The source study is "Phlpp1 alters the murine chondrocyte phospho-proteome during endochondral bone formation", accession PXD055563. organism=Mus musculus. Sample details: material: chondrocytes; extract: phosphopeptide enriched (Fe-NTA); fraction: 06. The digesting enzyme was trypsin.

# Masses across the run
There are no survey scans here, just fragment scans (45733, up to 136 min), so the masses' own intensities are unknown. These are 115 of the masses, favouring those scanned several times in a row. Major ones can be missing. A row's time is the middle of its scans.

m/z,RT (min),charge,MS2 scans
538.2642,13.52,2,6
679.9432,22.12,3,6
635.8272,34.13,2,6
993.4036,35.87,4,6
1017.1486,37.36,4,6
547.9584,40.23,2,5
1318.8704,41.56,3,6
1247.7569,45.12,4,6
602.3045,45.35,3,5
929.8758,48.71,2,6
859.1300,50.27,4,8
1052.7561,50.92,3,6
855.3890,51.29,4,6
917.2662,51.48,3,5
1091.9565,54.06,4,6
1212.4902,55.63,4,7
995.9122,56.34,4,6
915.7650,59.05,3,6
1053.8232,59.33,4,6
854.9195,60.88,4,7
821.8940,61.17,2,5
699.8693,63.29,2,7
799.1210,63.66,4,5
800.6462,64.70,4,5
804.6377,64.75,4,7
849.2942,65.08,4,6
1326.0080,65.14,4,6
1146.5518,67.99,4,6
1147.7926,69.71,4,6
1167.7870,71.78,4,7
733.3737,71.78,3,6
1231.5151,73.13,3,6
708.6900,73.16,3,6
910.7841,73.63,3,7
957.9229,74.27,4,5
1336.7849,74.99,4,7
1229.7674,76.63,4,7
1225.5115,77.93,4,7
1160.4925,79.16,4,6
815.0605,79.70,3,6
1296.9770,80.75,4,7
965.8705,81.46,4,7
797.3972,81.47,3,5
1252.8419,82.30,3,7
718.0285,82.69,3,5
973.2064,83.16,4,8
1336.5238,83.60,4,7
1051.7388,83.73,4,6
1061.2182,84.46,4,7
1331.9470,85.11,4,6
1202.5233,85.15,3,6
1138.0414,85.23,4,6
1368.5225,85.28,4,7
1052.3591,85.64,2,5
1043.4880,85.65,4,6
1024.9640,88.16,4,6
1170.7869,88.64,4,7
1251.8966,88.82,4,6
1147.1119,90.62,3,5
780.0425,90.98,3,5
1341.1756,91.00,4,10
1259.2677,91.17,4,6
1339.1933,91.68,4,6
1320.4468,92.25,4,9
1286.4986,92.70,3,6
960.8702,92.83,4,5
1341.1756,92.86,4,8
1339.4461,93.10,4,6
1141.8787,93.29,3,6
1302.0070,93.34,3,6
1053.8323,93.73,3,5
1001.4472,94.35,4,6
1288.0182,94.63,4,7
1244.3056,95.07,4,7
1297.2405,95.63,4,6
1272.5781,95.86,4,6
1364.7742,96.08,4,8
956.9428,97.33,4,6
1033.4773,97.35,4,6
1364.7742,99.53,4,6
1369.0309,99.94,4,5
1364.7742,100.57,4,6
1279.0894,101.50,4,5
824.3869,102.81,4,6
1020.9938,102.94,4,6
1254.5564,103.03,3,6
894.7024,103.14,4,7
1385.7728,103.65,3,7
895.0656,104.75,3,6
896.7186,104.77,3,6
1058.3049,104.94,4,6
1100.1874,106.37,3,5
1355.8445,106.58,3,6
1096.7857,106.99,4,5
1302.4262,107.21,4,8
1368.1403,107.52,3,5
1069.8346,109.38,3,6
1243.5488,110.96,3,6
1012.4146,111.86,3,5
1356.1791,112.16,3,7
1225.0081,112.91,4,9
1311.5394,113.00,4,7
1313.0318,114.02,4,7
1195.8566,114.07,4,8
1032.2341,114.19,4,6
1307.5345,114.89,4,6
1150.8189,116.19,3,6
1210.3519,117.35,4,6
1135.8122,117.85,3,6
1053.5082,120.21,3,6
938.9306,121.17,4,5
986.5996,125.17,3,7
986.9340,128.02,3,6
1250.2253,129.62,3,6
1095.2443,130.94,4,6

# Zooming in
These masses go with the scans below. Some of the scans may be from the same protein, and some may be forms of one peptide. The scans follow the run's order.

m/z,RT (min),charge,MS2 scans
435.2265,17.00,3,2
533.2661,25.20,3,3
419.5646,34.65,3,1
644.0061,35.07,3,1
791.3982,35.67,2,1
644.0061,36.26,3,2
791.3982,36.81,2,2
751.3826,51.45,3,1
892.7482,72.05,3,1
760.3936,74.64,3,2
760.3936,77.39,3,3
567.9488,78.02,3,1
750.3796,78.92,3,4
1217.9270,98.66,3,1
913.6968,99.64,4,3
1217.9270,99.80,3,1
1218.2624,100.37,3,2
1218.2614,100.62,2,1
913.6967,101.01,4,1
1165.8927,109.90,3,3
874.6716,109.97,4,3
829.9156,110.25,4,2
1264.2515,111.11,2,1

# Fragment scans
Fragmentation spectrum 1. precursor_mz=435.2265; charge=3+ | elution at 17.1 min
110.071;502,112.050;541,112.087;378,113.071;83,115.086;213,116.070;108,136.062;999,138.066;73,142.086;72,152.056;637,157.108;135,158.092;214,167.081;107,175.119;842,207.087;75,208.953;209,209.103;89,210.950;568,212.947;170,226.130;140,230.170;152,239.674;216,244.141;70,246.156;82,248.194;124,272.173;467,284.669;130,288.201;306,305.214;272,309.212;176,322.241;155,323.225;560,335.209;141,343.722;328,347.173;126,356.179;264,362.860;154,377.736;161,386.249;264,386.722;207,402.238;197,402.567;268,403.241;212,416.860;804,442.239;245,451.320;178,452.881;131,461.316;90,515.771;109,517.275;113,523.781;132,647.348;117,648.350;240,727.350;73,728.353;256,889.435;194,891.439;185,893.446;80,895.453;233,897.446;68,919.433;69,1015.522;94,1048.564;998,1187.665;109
Top candidate: unidentified

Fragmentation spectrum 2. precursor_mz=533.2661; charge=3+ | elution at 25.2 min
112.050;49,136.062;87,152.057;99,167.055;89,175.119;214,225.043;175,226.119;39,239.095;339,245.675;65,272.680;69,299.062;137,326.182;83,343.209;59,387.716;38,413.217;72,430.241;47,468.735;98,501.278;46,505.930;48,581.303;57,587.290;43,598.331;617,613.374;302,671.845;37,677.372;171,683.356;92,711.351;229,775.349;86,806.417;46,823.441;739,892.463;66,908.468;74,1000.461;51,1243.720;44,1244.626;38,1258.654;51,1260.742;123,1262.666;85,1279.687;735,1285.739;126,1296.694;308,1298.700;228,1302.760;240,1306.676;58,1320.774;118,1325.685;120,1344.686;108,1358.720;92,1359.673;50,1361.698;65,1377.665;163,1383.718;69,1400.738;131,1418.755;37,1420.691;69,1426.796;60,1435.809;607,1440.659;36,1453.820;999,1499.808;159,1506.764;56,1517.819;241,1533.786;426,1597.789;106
Top candidate: [+304.2071]-M[+15.9949]RS[+79.9663]PQPASPAR
Match confidence: almost certain
Other candidates: n/a
Fragment ions: y1 = 175.119; y3-NH3 = 326.182; y3 = 343.209; b4-H3PO4^2+ = 387.716; y4-NH3 = 413.217; y4 = 430.241; y5 = 501.278; y6-NH3 = 581.303; y6 = 598.331; b3-H3PO4 = 677.372; b3-CH4SO = 711.351; b3 = 775.349; y8-NH3 = 806.417; y8 = 823.441; y9-H3PO4 = 892.463; b5 = 1000.461; b10-H3PO4 = 1325.685; b10-CH4SO = 1359.673; precursor = 1597.789

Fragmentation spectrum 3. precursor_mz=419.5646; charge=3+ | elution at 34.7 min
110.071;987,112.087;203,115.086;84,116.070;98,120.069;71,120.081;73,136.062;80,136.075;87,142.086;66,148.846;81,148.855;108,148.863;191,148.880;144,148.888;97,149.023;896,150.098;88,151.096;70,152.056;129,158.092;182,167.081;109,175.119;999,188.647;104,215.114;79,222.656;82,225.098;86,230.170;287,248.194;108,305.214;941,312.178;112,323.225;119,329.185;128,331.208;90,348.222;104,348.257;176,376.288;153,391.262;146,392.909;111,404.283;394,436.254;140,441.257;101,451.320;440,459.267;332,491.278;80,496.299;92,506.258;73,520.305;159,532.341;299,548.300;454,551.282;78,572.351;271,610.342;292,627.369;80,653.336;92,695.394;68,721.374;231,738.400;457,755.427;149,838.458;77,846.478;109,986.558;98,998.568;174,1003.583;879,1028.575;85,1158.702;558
Top candidate: [+304.2071]-VQNS[+79.9663]LRR
Match confidence: about even
Other candidates: n/a
Fragment ions: imm(R-NH3) = 112.087; y1-NH3 = 158.092; y1 = 175.119; y3^2+ = 222.656; tag ion = 305.214; a1 = 376.288; b1 = 404.283; b2 = 532.341; y5-H3PO4 = 627.369; y6-H3PO4 = 755.427

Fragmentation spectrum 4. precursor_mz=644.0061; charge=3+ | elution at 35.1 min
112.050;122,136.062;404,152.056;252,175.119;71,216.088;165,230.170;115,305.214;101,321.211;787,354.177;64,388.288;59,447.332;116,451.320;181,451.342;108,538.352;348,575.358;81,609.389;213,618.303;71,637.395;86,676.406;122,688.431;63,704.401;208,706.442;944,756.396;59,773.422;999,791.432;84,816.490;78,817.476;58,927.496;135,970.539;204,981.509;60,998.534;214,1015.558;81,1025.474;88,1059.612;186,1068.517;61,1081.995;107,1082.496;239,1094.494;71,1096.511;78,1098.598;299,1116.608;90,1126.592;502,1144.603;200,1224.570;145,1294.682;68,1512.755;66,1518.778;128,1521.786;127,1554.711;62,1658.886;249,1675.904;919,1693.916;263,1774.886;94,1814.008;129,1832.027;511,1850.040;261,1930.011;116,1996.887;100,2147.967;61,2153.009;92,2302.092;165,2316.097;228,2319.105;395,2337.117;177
Top candidate: [+304.2071]-RNES[+79.9663]PGAQPASK[+304.2071]
Match confidence: almost certain
Other candidates: n/a
Fragment ions: tag ion = 305.214; internal PGAQ = 354.177; y1 = 451.320; y2 = 538.352; b2 = 575.358; y3 = 609.389; a3 = 676.406; y4-H2O = 688.431; b3 = 704.401; y4 = 706.442; b4-H3PO4 = 773.422; y5-H2O = 816.490; y5-NH3 = 817.476; b6-H3PO4 = 927.496; b7-H3PO4 = 998.534; b6 = 1025.474; y8 = 1059.612; a7 = 1068.517; b7 = 1096.511; b8-H3PO4 = 1126.592; b8 = 1224.570; b10-H3PO4 = 1294.682; precursor = 1930.011

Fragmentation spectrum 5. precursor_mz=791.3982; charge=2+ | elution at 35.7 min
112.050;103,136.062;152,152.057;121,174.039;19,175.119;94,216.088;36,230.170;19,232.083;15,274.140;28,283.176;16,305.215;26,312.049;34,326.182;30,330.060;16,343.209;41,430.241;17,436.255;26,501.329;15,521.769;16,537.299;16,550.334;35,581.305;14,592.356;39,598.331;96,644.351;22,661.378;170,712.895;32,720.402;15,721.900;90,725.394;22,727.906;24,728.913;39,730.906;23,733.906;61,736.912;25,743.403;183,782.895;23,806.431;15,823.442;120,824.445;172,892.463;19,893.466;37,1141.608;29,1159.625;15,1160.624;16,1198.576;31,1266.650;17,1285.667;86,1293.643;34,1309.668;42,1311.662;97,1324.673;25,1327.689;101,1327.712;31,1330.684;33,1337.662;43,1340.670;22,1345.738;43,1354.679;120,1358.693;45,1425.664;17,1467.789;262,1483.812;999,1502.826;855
Relative to scan 2, this peptide measures about 15.99 Da lighter. Shared peaks include that scan's y1, y3, y4, y6 and y8.
Top candidate: [+304.2071]-MRS[+79.9663]PQPASPAR
Match confidence: highly likely
Other candidates: n/a
Fragment ions: y1 = 175.119; tag ion = 305.215; y3-NH3 = 326.182; y3 = 343.209; y4 = 430.241; b1 = 436.255; y6-NH3 = 581.305; b2 = 592.356; y6 = 598.331; b3-H3PO4 = 661.378; y8 = 823.442; y9-H3PO4 = 892.463; b8-H3PO4 = 1141.608

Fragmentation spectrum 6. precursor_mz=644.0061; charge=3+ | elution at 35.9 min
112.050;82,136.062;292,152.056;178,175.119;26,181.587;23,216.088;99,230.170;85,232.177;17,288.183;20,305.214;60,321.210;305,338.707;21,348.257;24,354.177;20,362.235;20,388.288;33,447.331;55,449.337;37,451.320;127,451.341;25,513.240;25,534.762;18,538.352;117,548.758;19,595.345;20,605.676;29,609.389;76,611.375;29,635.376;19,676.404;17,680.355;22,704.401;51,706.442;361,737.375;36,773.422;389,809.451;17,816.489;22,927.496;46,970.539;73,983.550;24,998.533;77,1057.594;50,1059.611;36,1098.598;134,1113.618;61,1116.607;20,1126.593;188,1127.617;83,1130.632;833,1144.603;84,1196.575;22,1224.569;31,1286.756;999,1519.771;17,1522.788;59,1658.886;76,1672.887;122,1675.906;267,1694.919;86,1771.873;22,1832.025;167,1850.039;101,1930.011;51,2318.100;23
Same precursor as scan 4. The peaks in common include scan 4's b3, b8, y1, y2, y3, y4 and y8.
Top candidate: [+304.2071]-RNES[+79.9663]PGAQPASK[+304.2071]
Match confidence: almost certain
Other candidates: n/a
Fragment ions: b2^2+ = 288.183; tag ion = 305.214; internal PGAQ = 354.177; y1 = 451.320; b6^2+ = 513.240; y2 = 538.352; b7^2+ = 548.758; y3 = 609.389; a3 = 676.404; b3 = 704.401; y4 = 706.442; b4-H3PO4 = 773.422; y5-H2O = 816.489; b6-H3PO4 = 927.496; b7-H3PO4 = 998.533; y8 = 1059.611; b8-H3PO4 = 1126.593; a8 = 1196.575; b8 = 1224.569; precursor = 1930.011

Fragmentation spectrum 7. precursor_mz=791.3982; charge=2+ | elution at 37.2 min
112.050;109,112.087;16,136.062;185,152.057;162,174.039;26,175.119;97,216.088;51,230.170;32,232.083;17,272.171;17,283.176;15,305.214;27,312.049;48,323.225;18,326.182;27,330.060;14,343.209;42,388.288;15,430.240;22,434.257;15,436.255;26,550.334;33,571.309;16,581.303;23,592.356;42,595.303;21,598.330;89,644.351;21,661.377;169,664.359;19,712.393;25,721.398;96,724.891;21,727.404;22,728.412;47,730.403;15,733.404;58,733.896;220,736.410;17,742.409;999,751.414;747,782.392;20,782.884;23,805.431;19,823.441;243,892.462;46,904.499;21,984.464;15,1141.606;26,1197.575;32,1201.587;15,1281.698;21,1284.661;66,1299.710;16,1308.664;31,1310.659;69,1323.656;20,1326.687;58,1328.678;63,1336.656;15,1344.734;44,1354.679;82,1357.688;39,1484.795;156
Same precursor as scan 5, but 2 min later. The peaks in common include that scan's b1, b2, y1, y3, y4, y6 and y8.
Top candidate: [+304.2071]-MRS[+79.9663]PQPASPAR
Match confidence: almost certain
Other candidates: n/a
Fragment ions: imm(R-NH3) = 112.087; y1 = 175.119; tag ion = 305.214; y3-NH3 = 326.182; y3 = 343.209; y4 = 430.240; b1 = 436.255; b8-H3PO4^2+ = 571.309; y6-NH3 = 581.303; b2 = 592.356; y6 = 598.330; b3-H3PO4 = 661.377; precursor-H3PO4^2+ = 742.409; precursor-H2O^2+ = 782.392; precursor-NH3^2+ = 782.884; y8-H2O = 805.431; y8 = 823.441; y9-H3PO4 = 892.462; b5 = 984.464; b8-H3PO4 = 1141.606

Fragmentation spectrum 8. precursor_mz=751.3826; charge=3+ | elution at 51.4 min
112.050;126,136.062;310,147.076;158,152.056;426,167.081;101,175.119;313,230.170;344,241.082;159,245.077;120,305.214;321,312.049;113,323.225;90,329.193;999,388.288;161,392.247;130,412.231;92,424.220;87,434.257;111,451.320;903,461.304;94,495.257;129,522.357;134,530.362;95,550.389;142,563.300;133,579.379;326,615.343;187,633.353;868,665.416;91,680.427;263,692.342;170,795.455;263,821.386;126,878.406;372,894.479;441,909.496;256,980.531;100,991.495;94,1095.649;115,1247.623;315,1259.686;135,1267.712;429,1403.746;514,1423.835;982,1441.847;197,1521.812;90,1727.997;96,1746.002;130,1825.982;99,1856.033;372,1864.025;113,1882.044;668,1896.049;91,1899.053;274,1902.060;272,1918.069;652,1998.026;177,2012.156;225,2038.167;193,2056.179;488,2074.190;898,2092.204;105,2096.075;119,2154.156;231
Top candidate: [+304.2071]-SGTT[+79.9663]PK[+304.2071]PVTNAT[+79.9663]PGR
Match confidence: more likely than not
Other candidates: [+304.2071]-SGT[+79.9663]TPK[+304.2071]PVTNAT[+79.9663]PGR (less likely); [+304.2071]-SGTT[+79.9663]PK[+304.2071]PVT[+79.9663]NATPGR (less likely)
Fragment ions under the best match: y1 = 175.119; tag ion = 305.214; y3 = 329.193; b1 = 392.247; y4-H3PO4 = 412.231; b4-H3PO4 = 633.353; y9-H3PO4 = 894.479; y11-H3PO4 = 1423.835; y11 = 1521.812; b12-H3PO4 = 1825.982

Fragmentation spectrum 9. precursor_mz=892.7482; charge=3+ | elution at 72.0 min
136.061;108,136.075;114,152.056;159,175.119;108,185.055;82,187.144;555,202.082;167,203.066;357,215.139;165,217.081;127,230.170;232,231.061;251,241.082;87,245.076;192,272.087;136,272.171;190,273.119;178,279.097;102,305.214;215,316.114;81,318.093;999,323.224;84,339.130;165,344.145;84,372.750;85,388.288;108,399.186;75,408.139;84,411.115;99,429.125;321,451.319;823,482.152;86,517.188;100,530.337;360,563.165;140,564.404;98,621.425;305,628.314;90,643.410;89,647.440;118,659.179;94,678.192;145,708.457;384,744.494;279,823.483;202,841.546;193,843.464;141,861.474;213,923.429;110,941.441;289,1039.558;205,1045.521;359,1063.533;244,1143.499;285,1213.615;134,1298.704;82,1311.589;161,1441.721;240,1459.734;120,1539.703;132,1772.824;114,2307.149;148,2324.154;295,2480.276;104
Top candidate: [+304.2071]-RS[+79.9663]PTDSDVS[+79.9663]LDSEDSGLK[+304.2071]
Match confidence: almost certain
Other candidates: n/a
Fragment ions: tag ion = 305.214; internal DSD = 318.093; y1 = 451.319; b2-H3PO4 = 530.337; y2 = 564.404; y3 = 621.425; b2 = 628.314; y4 = 708.457; y5 = 823.483; b5-H3PO4 = 843.464; b5-H2O = 923.429; b5 = 941.441; y7 = 1039.558; b7-H3PO4 = 1045.521; b7 = 1143.499; b9-H3PO4 = 1311.589; b11-H3PO4 = 1539.703

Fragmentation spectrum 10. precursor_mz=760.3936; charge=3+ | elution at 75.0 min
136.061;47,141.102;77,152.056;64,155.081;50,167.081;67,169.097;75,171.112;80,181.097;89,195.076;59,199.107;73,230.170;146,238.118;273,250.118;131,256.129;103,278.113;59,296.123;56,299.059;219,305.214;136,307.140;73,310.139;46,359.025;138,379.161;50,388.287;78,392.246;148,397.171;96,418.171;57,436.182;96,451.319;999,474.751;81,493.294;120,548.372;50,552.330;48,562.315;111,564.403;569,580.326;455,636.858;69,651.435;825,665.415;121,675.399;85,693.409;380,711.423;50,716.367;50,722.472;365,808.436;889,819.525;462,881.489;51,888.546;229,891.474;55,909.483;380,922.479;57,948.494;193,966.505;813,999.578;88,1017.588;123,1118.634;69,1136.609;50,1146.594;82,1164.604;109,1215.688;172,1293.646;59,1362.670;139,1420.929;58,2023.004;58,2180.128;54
Top candidate: [+304.2071]-STSIDTGPTES[+79.9663]PASLK[+304.2071]
Match confidence: almost certain
Other candidates: n/a
Fragment ions: internal PA-CO = 141.102; internal GP = 155.081; internal PA = 169.097; internal PT-CO = 171.112; internal PT-H2O = 181.097; internal PT = 199.107; internal TGP-H2O = 238.118; internal TGP = 256.129; tag ion = 305.214; b1 = 392.246; y1 = 451.319; b2 = 493.294; a3 = 552.330; b3-H2O = 562.315; y2 = 564.403; b3 = 580.326; y10-H3PO4^2+ = 636.858; y3 = 651.435; a4 = 665.415; b4-H2O = 675.399; b4 = 693.409; y4 = 722.472; b5 = 808.436; y5 = 819.525; a6 = 881.489; y6-H3PO4 = 888.546; b6-H2O = 891.474; b6 = 909.483; b7-H2O = 948.494; b7 = 966.505; y7-H3PO4 = 1017.588; y8-H3PO4 = 1118.634; a9 = 1136.609; b9-H2O = 1146.594; b9 = 1164.604; y9-H3PO4 = 1215.688; b10 = 1293.646; b11-H3PO4 = 1362.670

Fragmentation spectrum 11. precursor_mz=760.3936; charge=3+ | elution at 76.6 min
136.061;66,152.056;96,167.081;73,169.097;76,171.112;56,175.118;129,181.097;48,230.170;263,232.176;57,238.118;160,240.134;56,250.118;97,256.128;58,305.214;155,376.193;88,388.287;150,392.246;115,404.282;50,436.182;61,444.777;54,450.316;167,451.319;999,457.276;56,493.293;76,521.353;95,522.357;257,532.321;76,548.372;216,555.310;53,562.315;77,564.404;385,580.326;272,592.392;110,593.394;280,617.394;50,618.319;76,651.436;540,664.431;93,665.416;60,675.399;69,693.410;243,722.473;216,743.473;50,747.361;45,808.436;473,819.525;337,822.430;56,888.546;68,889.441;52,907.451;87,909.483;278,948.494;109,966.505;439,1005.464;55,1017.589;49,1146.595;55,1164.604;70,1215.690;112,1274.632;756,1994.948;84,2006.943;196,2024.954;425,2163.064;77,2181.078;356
The same precursor as scan 10, but 2 min later. The peaks in common include that scan's b6, b7, b9, y1, y2, y3, y4 and y5.
Top candidate: [+304.2071]-STSIDTGPTES[+79.9663]PASLK[+304.2071]
Match confidence: almost certain
Other candidates: n/a
Fragment ions: internal PA = 169.097; internal TGP-H2O = 238.118; internal TGP = 256.128; tag ion = 305.214; b1 = 392.246; y6-H3PO4^2+ = 444.777; y1 = 451.319; b2 = 493.293; b3-H2O = 562.315; y2 = 564.404; b3 = 580.326; y3 = 651.436; a4 = 665.416; b4-H2O = 675.399; b4 = 693.410; y4 = 722.473; b5 = 808.436; y5 = 819.525; y6-H3PO4 = 888.546; b6 = 909.483; b7-H2O = 948.494; b7 = 966.505; y7-H3PO4 = 1017.589; b9-H2O = 1146.595; b9 = 1164.604; y9-H3PO4 = 1215.690

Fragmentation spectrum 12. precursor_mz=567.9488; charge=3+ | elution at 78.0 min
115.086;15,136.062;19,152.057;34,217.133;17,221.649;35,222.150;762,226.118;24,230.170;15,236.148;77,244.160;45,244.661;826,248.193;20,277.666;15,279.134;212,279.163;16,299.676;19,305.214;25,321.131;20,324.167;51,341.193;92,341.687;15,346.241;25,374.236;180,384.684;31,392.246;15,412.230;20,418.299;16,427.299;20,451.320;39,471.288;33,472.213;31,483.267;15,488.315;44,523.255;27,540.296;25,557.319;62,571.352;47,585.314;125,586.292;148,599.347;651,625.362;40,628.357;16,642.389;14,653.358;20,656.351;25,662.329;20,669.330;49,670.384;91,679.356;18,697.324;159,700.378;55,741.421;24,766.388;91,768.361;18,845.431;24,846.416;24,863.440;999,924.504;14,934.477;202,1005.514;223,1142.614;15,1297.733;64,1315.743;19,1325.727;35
Top candidate: [+304.2071]-S[+79.9663]PQAAPSRPFPY
Match confidence: almost certain
Other candidates: n/a
Fragment ions: internal PQ = 226.118; y2 = 279.134; tag ion = 305.214; internal PSR = 341.193; internal APSR = 412.230; b2-H3PO4 = 471.288; b1 = 472.213; y4 = 523.255; internal PSRPF = 585.314; b3-H3PO4 = 599.347; y5-NH3 = 662.329; a3 = 669.330; b4-H3PO4 = 670.384; y5 = 679.356; b3 = 697.324; b5-H3PO4 = 741.421; y6 = 766.388; b4 = 768.361; y7-H2O = 845.431; y7-NH3 = 846.416; y7 = 863.440; y8 = 934.477; y9 = 1005.514; b10-H3PO4 = 1325.727

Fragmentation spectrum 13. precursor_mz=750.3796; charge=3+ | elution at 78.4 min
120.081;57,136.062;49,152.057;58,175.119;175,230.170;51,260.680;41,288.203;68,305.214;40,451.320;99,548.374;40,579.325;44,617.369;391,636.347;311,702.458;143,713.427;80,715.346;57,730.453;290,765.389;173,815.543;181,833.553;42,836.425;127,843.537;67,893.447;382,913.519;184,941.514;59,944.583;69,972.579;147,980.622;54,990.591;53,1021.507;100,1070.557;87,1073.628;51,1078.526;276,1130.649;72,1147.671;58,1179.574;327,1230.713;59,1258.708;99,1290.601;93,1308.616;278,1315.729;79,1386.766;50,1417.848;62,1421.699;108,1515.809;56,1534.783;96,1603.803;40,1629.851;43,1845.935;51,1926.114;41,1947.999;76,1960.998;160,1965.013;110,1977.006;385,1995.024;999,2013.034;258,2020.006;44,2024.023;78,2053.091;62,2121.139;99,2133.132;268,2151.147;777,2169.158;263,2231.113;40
Top candidate: [+304.2071]-RSS[+79.9663]LIETGQGAEGGFSLR
Match confidence: more likely than not
Other candidates: [+304.2071]-RS[+79.9663]SLIETGQGAEGGFSLR (less likely)
Fragment ions under the best match: imm(F) = 120.081; y1 = 175.119; y2 = 288.203; tag ion = 305.214; y5 = 579.325; b3-H3PO4 = 617.369; y6 = 636.347; b3 = 715.346; b4-H3PO4 = 730.453; y7 = 765.389; y8 = 836.425; b5-H3PO4 = 843.537; y9 = 893.447; a5 = 913.519; b5 = 941.514; b6-H3PO4 = 972.579; y10 = 1021.507; b6 = 1070.557; b7-H3PO4 = 1073.628; y11 = 1078.526; b8-H3PO4 = 1130.649; y12 = 1179.574; b9-H3PO4 = 1258.708; y13-H2O = 1290.601; y13 = 1308.616; b10-H3PO4 = 1315.729; b11-H3PO4 = 1386.766; y14 = 1421.699; b12-H3PO4 = 1515.809; y15 = 1534.783; y16-H3PO4 = 1603.803; b14-H3PO4 = 1629.851

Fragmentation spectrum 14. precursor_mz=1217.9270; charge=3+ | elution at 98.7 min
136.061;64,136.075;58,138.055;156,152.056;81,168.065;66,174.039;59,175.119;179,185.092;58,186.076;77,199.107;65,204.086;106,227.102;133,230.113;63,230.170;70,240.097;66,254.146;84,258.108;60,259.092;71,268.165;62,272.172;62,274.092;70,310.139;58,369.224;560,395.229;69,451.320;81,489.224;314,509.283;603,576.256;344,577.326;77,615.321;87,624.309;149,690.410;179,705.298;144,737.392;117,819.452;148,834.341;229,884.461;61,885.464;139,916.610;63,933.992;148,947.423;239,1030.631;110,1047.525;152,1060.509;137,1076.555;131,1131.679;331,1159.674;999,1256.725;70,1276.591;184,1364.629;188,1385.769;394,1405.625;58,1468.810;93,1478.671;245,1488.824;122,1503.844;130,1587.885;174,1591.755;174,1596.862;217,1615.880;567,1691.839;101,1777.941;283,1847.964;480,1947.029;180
Top candidate: [+304.2071]-RVVANVSEPETQYSVLNSNDYFIDAS[+79.9663]PPR
Match confidence: almost certain
Other candidates: n/a
Fragment ions: imm(Y) = 136.075; y1 = 175.119; internal EP-CO = 199.107; internal EP = 227.102; internal TQ = 230.113; y2 = 272.172; y3 = 369.224; y5-H3PO4 = 509.283; y6-H3PO4 = 624.309; y7-H3PO4 = 737.392; y8-H3PO4 = 884.461; b7 = 1030.631; y9-H3PO4 = 1047.525; a8 = 1131.679; b8 = 1159.674; b9 = 1256.725; y11-H3PO4 = 1276.591; b10 = 1385.769; b11-H2O = 1468.810; b12-H2O = 1596.862; b13 = 1777.941

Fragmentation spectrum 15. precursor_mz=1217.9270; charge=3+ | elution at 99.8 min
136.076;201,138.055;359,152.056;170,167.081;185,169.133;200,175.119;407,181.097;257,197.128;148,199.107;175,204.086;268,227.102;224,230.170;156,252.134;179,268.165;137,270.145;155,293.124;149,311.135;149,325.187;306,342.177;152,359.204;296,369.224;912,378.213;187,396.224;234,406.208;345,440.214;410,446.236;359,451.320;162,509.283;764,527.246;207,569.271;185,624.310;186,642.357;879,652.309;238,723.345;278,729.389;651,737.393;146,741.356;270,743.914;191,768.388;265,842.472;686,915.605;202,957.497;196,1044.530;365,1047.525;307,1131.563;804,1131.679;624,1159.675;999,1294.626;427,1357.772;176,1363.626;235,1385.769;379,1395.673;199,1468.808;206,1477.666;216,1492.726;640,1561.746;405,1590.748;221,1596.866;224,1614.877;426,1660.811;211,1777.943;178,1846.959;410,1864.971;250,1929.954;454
Same precursor as scan 14. Recurring here: that scan's b8, b10, b13, y1 and y3.
Top candidate: [+304.2071]-RVVANVSEPETQYSVLNSNDYFIDAS[+79.9663]PPR
Match confidence: almost certain
Other candidates: n/a
Fragment ions: imm(Y) = 136.076; y1 = 175.119; y3 = 369.224; y5-H3PO4 = 509.283; y6-H3PO4 = 624.310; y7-H3PO4 = 737.393; b11^2+ = 743.914; y9-H3PO4 = 1047.525; a8 = 1131.679; b8 = 1159.675; a10 = 1357.772; y12-H3PO4 = 1363.626; b10 = 1385.769; b11-H2O = 1468.808; y13-H3PO4 = 1477.666; y14-H3PO4 = 1590.748; b12-H2O = 1596.866; b12 = 1614.877; b13 = 1777.943; b14-H2O = 1846.959; b14 = 1864.971

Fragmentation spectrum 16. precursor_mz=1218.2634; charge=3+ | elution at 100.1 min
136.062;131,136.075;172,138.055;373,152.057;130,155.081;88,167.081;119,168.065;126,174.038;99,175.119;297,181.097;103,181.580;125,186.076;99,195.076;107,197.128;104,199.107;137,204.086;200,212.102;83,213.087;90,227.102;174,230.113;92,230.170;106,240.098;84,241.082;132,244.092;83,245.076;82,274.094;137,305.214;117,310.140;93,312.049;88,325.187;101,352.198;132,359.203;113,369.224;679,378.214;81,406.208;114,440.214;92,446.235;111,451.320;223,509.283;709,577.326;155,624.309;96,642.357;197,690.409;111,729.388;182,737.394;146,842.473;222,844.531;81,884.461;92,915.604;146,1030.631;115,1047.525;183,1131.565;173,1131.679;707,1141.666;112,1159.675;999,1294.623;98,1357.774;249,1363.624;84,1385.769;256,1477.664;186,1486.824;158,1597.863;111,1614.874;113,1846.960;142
Top candidate: [+304.2071]-RVVANVSEPETQYSVLNSNDYFIDAS[+79.9663]PPR with an M+1 precursor
Match confidence: highly likely
Other candidates: n/a
Fragment ions: imm(Y) = 136.075; y1 = 175.119; internal EP-CO = 199.107; internal TQ-H2O = 212.102; internal EP = 227.102; internal TQ = 230.113; tag ion = 305.214; y3-NH3 = 352.198; y3 = 369.224; y5-H3PO4 = 509.283; y6-H3PO4 = 624.309; y7-H3PO4 = 737.394; b5 = 844.531; y8-H3PO4 = 884.461; b7 = 1030.631; y9-H3PO4 = 1047.525; a8 = 1131.679; b8-H2O = 1141.666; b8 = 1159.675; a10 = 1357.774; y12-H3PO4 = 1363.624; b10 = 1385.769; y13-H3PO4 = 1477.664; b11 = 1486.824; b12 = 1614.874; b14-H2O = 1846.960

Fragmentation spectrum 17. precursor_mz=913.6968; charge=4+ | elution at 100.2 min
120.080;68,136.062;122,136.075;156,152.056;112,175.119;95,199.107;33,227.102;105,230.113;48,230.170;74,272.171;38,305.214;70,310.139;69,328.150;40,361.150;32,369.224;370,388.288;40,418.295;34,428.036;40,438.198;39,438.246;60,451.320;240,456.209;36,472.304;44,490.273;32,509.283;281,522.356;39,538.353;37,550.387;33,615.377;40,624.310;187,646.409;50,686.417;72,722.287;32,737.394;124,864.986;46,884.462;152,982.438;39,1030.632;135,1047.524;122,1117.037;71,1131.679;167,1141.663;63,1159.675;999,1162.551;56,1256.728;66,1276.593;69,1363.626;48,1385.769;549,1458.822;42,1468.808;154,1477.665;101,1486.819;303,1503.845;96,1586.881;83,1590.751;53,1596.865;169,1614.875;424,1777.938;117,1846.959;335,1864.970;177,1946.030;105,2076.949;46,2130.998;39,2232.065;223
The same neutral mass as scan 14, in a different charge state, but 2 min later. Shared peaks include that scan's b7, b8, b9, b10, b13, y1, y2 and y3.
Top candidate: [+304.2071]-RVVANVSEPETQYSVLNSNDYFIDAS[+79.9663]PPR
Match confidence: almost certain
Other candidates: n/a
Fragment ions: imm(F) = 120.080; imm(Y) = 136.075; y1 = 175.119; internal EP-CO = 199.107; internal EP = 227.102; internal TQ = 230.113; y2 = 272.171; tag ion = 305.214; internal PET-H2O = 310.139; internal PET = 328.150; y3 = 369.224; y4-H3PO4 = 438.246; internal PETQ = 456.209; b6^2+ = 472.304; y5-H3PO4 = 509.283; y6-H3PO4 = 624.310; y6 = 722.287; y7-H3PO4 = 737.394; y8-H3PO4 = 884.462; y8 = 982.438; b7 = 1030.632; y9-H3PO4 = 1047.524; a8 = 1131.679; b8-H2O = 1141.663; b8 = 1159.675; y10-H3PO4 = 1162.551; b9 = 1256.728; y11-H3PO4 = 1276.593; y12-H3PO4 = 1363.626; b10 = 1385.769; a11 = 1458.822; b11-H2O = 1468.808; y13-H3PO4 = 1477.665; b11 = 1486.819; a12 = 1586.881; y14-H3PO4 = 1590.751; b12-H2O = 1596.865; b12 = 1614.875; b13 = 1777.938; b14-H2O = 1846.959; b14 = 1864.970; b15-H2O = 1946.030

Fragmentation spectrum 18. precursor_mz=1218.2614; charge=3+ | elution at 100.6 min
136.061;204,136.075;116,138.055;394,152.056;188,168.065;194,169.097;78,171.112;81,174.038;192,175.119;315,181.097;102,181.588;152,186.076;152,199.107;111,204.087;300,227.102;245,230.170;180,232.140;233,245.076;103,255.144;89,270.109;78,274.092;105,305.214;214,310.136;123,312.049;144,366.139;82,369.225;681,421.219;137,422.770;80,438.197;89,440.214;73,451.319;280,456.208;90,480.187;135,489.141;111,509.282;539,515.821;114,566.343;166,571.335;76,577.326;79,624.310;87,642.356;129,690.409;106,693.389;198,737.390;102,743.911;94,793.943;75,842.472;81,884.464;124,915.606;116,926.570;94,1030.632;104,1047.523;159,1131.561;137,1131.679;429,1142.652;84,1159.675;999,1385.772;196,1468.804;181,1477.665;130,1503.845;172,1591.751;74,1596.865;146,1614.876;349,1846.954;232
Top candidate: [+304.2071]-RVVANVSEPETQYSVLNSNDYFIDAS[+79.9663]PPR with an M+1 precursor
Match confidence: almost certain
Other candidates: n/a
Fragment ions: imm(Y) = 136.075; internal VA = 171.112; y1 = 175.119; internal EP-CO = 199.107; internal EP = 227.102; y2-NH3 = 255.144; tag ion = 305.214; y3 = 369.225; b5^2+ = 422.770; internal PETQ = 456.208; y5-H3PO4 = 509.282; b7^2+ = 515.821; b8-H2O^2+ = 571.335; y6-H3PO4 = 624.310; b10^2+ = 693.389; y7-H3PO4 = 737.390; b11^2+ = 743.911; y8-H3PO4 = 884.464; b6-NH3 = 926.570; b7 = 1030.632; y9-H3PO4 = 1047.523; a8 = 1131.679; b8-NH3 = 1142.652; b8 = 1159.675; b10 = 1385.772; b11-H2O = 1468.804; y13-H3PO4 = 1477.665; b12-H2O = 1596.865; b12 = 1614.876; b14-H2O = 1846.954

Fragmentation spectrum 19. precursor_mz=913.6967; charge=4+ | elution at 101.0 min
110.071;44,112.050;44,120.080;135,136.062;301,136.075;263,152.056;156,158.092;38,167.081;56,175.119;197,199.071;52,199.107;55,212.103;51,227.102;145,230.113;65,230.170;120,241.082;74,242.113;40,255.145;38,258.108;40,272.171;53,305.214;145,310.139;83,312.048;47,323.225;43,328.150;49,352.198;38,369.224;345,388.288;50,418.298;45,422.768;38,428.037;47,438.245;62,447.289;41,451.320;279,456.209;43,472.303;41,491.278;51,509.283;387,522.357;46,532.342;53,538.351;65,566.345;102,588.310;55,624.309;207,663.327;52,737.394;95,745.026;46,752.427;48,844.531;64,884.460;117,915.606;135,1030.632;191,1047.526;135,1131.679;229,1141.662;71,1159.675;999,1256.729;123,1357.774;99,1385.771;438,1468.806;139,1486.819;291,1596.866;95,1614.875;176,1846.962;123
Same precursor as scan 17. Recurring here: that scan's b8, b9, b10, b11, b12, y1, y2 and y3.
Top candidate: [+304.2071]-RVVANVSEPETQYSVLNSNDYFIDAS[+79.9663]PPR
Match confidence: almost certain
Other candidates: n/a
Fragment ions: imm(F) = 120.080; imm(Y) = 136.075; y1-NH3 = 158.092; y1 = 175.119; internal EP-CO = 199.107; internal TQ-H2O = 212.103; internal EP = 227.102; internal TQ = 230.113; y2-NH3 = 255.145; y2 = 272.171; tag ion = 305.214; internal PET-H2O = 310.139; internal PET = 328.150; y3-NH3 = 352.198; y3 = 369.224; b5^2+ = 422.768; y4-H3PO4 = 438.245; internal PETQ = 456.209; b6^2+ = 472.303; y5-H3PO4 = 509.283; y6-H3PO4 = 624.309; y7-H3PO4 = 737.394; b5 = 844.531; y8-H3PO4 = 884.460; b7 = 1030.632; y9-H3PO4 = 1047.526; a8 = 1131.679; b8-H2O = 1141.662; b8 = 1159.675; b9 = 1256.729; a10 = 1357.774; b10 = 1385.771; b11-H2O = 1468.806; b11 = 1486.819; b12-H2O = 1596.866; b12 = 1614.875; b14-H2O = 1846.962

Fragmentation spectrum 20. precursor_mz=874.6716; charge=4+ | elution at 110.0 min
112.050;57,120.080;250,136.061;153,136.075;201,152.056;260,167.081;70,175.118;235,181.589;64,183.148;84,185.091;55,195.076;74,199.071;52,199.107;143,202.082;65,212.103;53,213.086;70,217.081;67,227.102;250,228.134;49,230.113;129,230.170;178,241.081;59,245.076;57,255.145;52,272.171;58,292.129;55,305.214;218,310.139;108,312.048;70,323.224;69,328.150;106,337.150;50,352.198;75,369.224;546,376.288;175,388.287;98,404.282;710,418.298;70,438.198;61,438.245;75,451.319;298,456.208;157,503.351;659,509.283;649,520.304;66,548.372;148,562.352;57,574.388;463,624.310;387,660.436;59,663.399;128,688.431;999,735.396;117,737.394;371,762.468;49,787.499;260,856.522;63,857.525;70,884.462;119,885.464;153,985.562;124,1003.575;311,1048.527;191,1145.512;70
Compared with scan 19, the neutral mass is about 156.10 Da lighter. The peaks in common include scan 19's y1, y2 and y3. Moved by the same mass: scan 19's b5 to 688.431 (b4 here), b8 to 1003.575 (b7 here).
Top candidate: [+304.2071]-VVANVSEPETQYSVLNSNDYFIDAS[+79.9663]PPR
Match confidence: almost certain
Other candidates: n/a
Fragment ions: imm(F) = 120.080; imm(Y) = 136.075; y1 = 175.118; internal SE-H2O = 199.071; internal EP-CO = 199.107; internal NS = 202.082; internal TQ-H2O = 212.103; internal SE = 217.081; internal EP = 227.102; internal LN = 228.134; internal TQ = 230.113; y2-NH3 = 255.145; y2 = 272.171; internal QY = 292.129; tag ion = 305.214; internal PET-H2O = 310.139; internal PET = 328.150; y3-NH3 = 352.198; y3 = 369.224; a1 = 376.288; b1 = 404.282; y4-H3PO4 = 438.245; internal PETQ = 456.208; b2 = 503.351; y5-H3PO4 = 509.283; b3 = 574.388; y6-H3PO4 = 624.310; a4 = 660.436; b4 = 688.431; y7-H3PO4 = 737.394; b5 = 787.499; b6-H2O = 856.522; y8-H3PO4 = 884.462; b7-H2O = 985.562; b7 = 1003.575; y9 = 1145.512

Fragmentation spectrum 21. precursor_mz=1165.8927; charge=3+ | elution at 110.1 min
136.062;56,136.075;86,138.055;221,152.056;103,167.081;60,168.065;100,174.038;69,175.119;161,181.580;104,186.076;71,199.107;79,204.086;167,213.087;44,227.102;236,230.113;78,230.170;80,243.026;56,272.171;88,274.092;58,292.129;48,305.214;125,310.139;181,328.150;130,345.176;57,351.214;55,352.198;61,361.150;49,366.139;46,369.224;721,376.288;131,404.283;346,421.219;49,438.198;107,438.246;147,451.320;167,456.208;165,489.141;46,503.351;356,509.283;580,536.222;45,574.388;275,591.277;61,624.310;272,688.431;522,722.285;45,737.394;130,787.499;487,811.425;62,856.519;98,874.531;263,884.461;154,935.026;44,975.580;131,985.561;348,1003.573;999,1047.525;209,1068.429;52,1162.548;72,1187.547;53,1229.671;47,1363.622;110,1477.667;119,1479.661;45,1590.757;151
The same neutral mass as scan 20, at another charge and at about the same time. Shared peaks include scan 20's b2, b3, b4, b5, b7, y1, y2 and y3.
Top candidate: [+304.2071]-VVANVSEPETQYSVLNSNDYFIDAS[+79.9663]PPR
Match confidence: almost certain
Other candidates: n/a
Fragment ions: imm(Y) = 136.075; y1 = 175.119; internal EP-CO = 199.107; internal EP = 227.102; internal TQ = 230.113; y2 = 272.171; internal QY = 292.129; tag ion = 305.214; internal PET-H2O = 310.139; internal PET = 328.150; y3-H2O = 351.214; y3-NH3 = 352.198; y3 = 369.224; a1 = 376.288; b1 = 404.283; y4-H3PO4 = 438.246; internal PETQ = 456.208; b2 = 503.351; y5-H3PO4 = 509.283; y4 = 536.222; b3 = 574.388; y6-H3PO4 = 624.310; b4 = 688.431; y6 = 722.285; y7-H3PO4 = 737.394; b5 = 787.499; b6-H2O = 856.519; b6 = 874.531; y8-H3PO4 = 884.461; a7 = 975.580; b7-H2O = 985.561; b7 = 1003.573; y9-H3PO4 = 1047.525; y10-H3PO4 = 1162.548; b9 = 1229.671; y12-H3PO4 = 1363.622; y13-H3PO4 = 1477.667; y14-H3PO4 = 1590.757

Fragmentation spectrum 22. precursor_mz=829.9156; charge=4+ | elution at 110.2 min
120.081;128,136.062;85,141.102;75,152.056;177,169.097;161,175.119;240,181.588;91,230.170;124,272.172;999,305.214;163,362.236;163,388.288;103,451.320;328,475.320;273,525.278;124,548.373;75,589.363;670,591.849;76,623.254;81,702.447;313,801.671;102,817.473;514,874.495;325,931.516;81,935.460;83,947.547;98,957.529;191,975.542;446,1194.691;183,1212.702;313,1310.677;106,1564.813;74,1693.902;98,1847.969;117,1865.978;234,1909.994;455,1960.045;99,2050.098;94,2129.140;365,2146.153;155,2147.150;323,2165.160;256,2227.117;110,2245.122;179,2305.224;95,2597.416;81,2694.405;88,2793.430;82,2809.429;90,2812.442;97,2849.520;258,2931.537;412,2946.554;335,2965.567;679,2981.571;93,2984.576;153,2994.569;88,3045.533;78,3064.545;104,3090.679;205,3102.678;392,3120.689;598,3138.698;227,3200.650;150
Top candidate: no peptide assigned

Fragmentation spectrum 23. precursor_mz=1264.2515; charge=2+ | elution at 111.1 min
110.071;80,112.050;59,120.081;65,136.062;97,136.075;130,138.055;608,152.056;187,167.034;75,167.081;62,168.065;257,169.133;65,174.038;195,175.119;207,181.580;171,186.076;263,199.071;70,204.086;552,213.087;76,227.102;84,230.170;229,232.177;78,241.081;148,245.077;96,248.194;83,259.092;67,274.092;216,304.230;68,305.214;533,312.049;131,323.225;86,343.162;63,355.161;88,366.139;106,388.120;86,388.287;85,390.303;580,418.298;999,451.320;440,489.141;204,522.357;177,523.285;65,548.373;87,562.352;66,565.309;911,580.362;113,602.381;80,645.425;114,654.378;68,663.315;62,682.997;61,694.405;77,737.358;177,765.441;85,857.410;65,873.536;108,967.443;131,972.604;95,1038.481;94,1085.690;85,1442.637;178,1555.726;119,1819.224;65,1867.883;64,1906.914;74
Top candidate: unidentified

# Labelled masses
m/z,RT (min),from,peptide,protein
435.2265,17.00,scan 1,not assigned,-
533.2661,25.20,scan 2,[+304.2071]-M[+15.9949]RS[+79.9663]PQPASPAR,Synpo
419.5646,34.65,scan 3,[+304.2071]-VQNS[+79.9663]LRR (only a guess),"Rgs3, if the peptide is right"
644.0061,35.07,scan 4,[+304.2071]-RNES[+79.9663]PGAQPASK[+304.2071],Rgs3
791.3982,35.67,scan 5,[+304.2071]-MRS[+79.9663]PQPASPAR,Synpo
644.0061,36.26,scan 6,[+304.2071]-RNES[+79.9663]PGAQPASK[+304.2071],Rgs3
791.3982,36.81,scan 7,[+304.2071]-MRS[+79.9663]PQPASPAR,Synpo
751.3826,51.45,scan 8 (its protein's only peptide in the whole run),[+304.2071]-SGTT[+79.9663]PK[+304.2071]PVTNAT[+79.9663]PGR (site uncertain),Cdc5l (rests on one peptide)
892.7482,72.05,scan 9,[+304.2071]-RS[+79.9663]PTDSDVS[+79.9663]LDSEDSGLK[+304.2071],Synpo
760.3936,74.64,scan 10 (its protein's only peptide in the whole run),[+304.2071]-STSIDTGPTES[+79.9663]PASLK[+304.2071],Itsn1 (rests on one peptide)
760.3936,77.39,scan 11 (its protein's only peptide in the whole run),[+304.2071]-STSIDTGPTES[+79.9663]PASLK[+304.2071],Itsn1 (rests on one peptide)
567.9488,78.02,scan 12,[+304.2071]-S[+79.9663]PQAAPSRPFPY,Synpo
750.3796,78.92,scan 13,[+304.2071]-RSS[+79.9663]LIETGQGAEGGFSLR (site uncertain),Rgs3
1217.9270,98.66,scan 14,[+304.2071]-RVVANVSEPETQYSVLNSNDYFIDAS[+79.9663]PPR,Knop1
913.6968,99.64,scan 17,[+304.2071]-RVVANVSEPETQYSVLNSNDYFIDAS[+79.9663]PPR,Knop1
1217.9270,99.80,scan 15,[+304.2071]-RVVANVSEPETQYSVLNSNDYFIDAS[+79.9663]PPR,Knop1
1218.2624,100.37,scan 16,[+304.2071]-RVVANVSEPETQYSVLNSNDYFIDAS[+79.9663]PPR with an M+1 precursor,Knop1
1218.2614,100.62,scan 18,[+304.2071]-RVVANVSEPETQYSVLNSNDYFIDAS[+79.9663]PPR with an M+1 precursor,Knop1
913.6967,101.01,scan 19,[+304.2071]-RVVANVSEPETQYSVLNSNDYFIDAS[+79.9663]PPR,Knop1
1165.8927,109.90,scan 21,[+304.2071]-VVANVSEPETQYSVLNSNDYFIDAS[+79.9663]PPR,Knop1
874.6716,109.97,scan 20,[+304.2071]-VVANVSEPETQYSVLNSNDYFIDAS[+79.9663]PPR,Knop1
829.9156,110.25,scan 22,not assigned,-
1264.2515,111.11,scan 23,not assigned,-

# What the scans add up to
- Scans 2, 5, 7, 9 and 12: 3 peptides of Synaptopodin (Synpo, E9Q3E2). These scans cover residues 1000-1010, 1037-1048 and 1050-1067 of its 1100 residues.
- Scans 4, 6 and 13: 2 peptides of Regulator of G-protein signaling 3 (Rgs3, Q9DC04). These scans cover residues 684-701 and 809-820 of its 966 residues. Scan 3 may belong here too.
- Scans 14, 15, 16, 17, 18, 19, 20 and 21: 2 peptides of Lysine-rich nucleolar protein 1 (Knop1, Q9Z2Q2). These scans cover residues 26-54 of its 478 residues.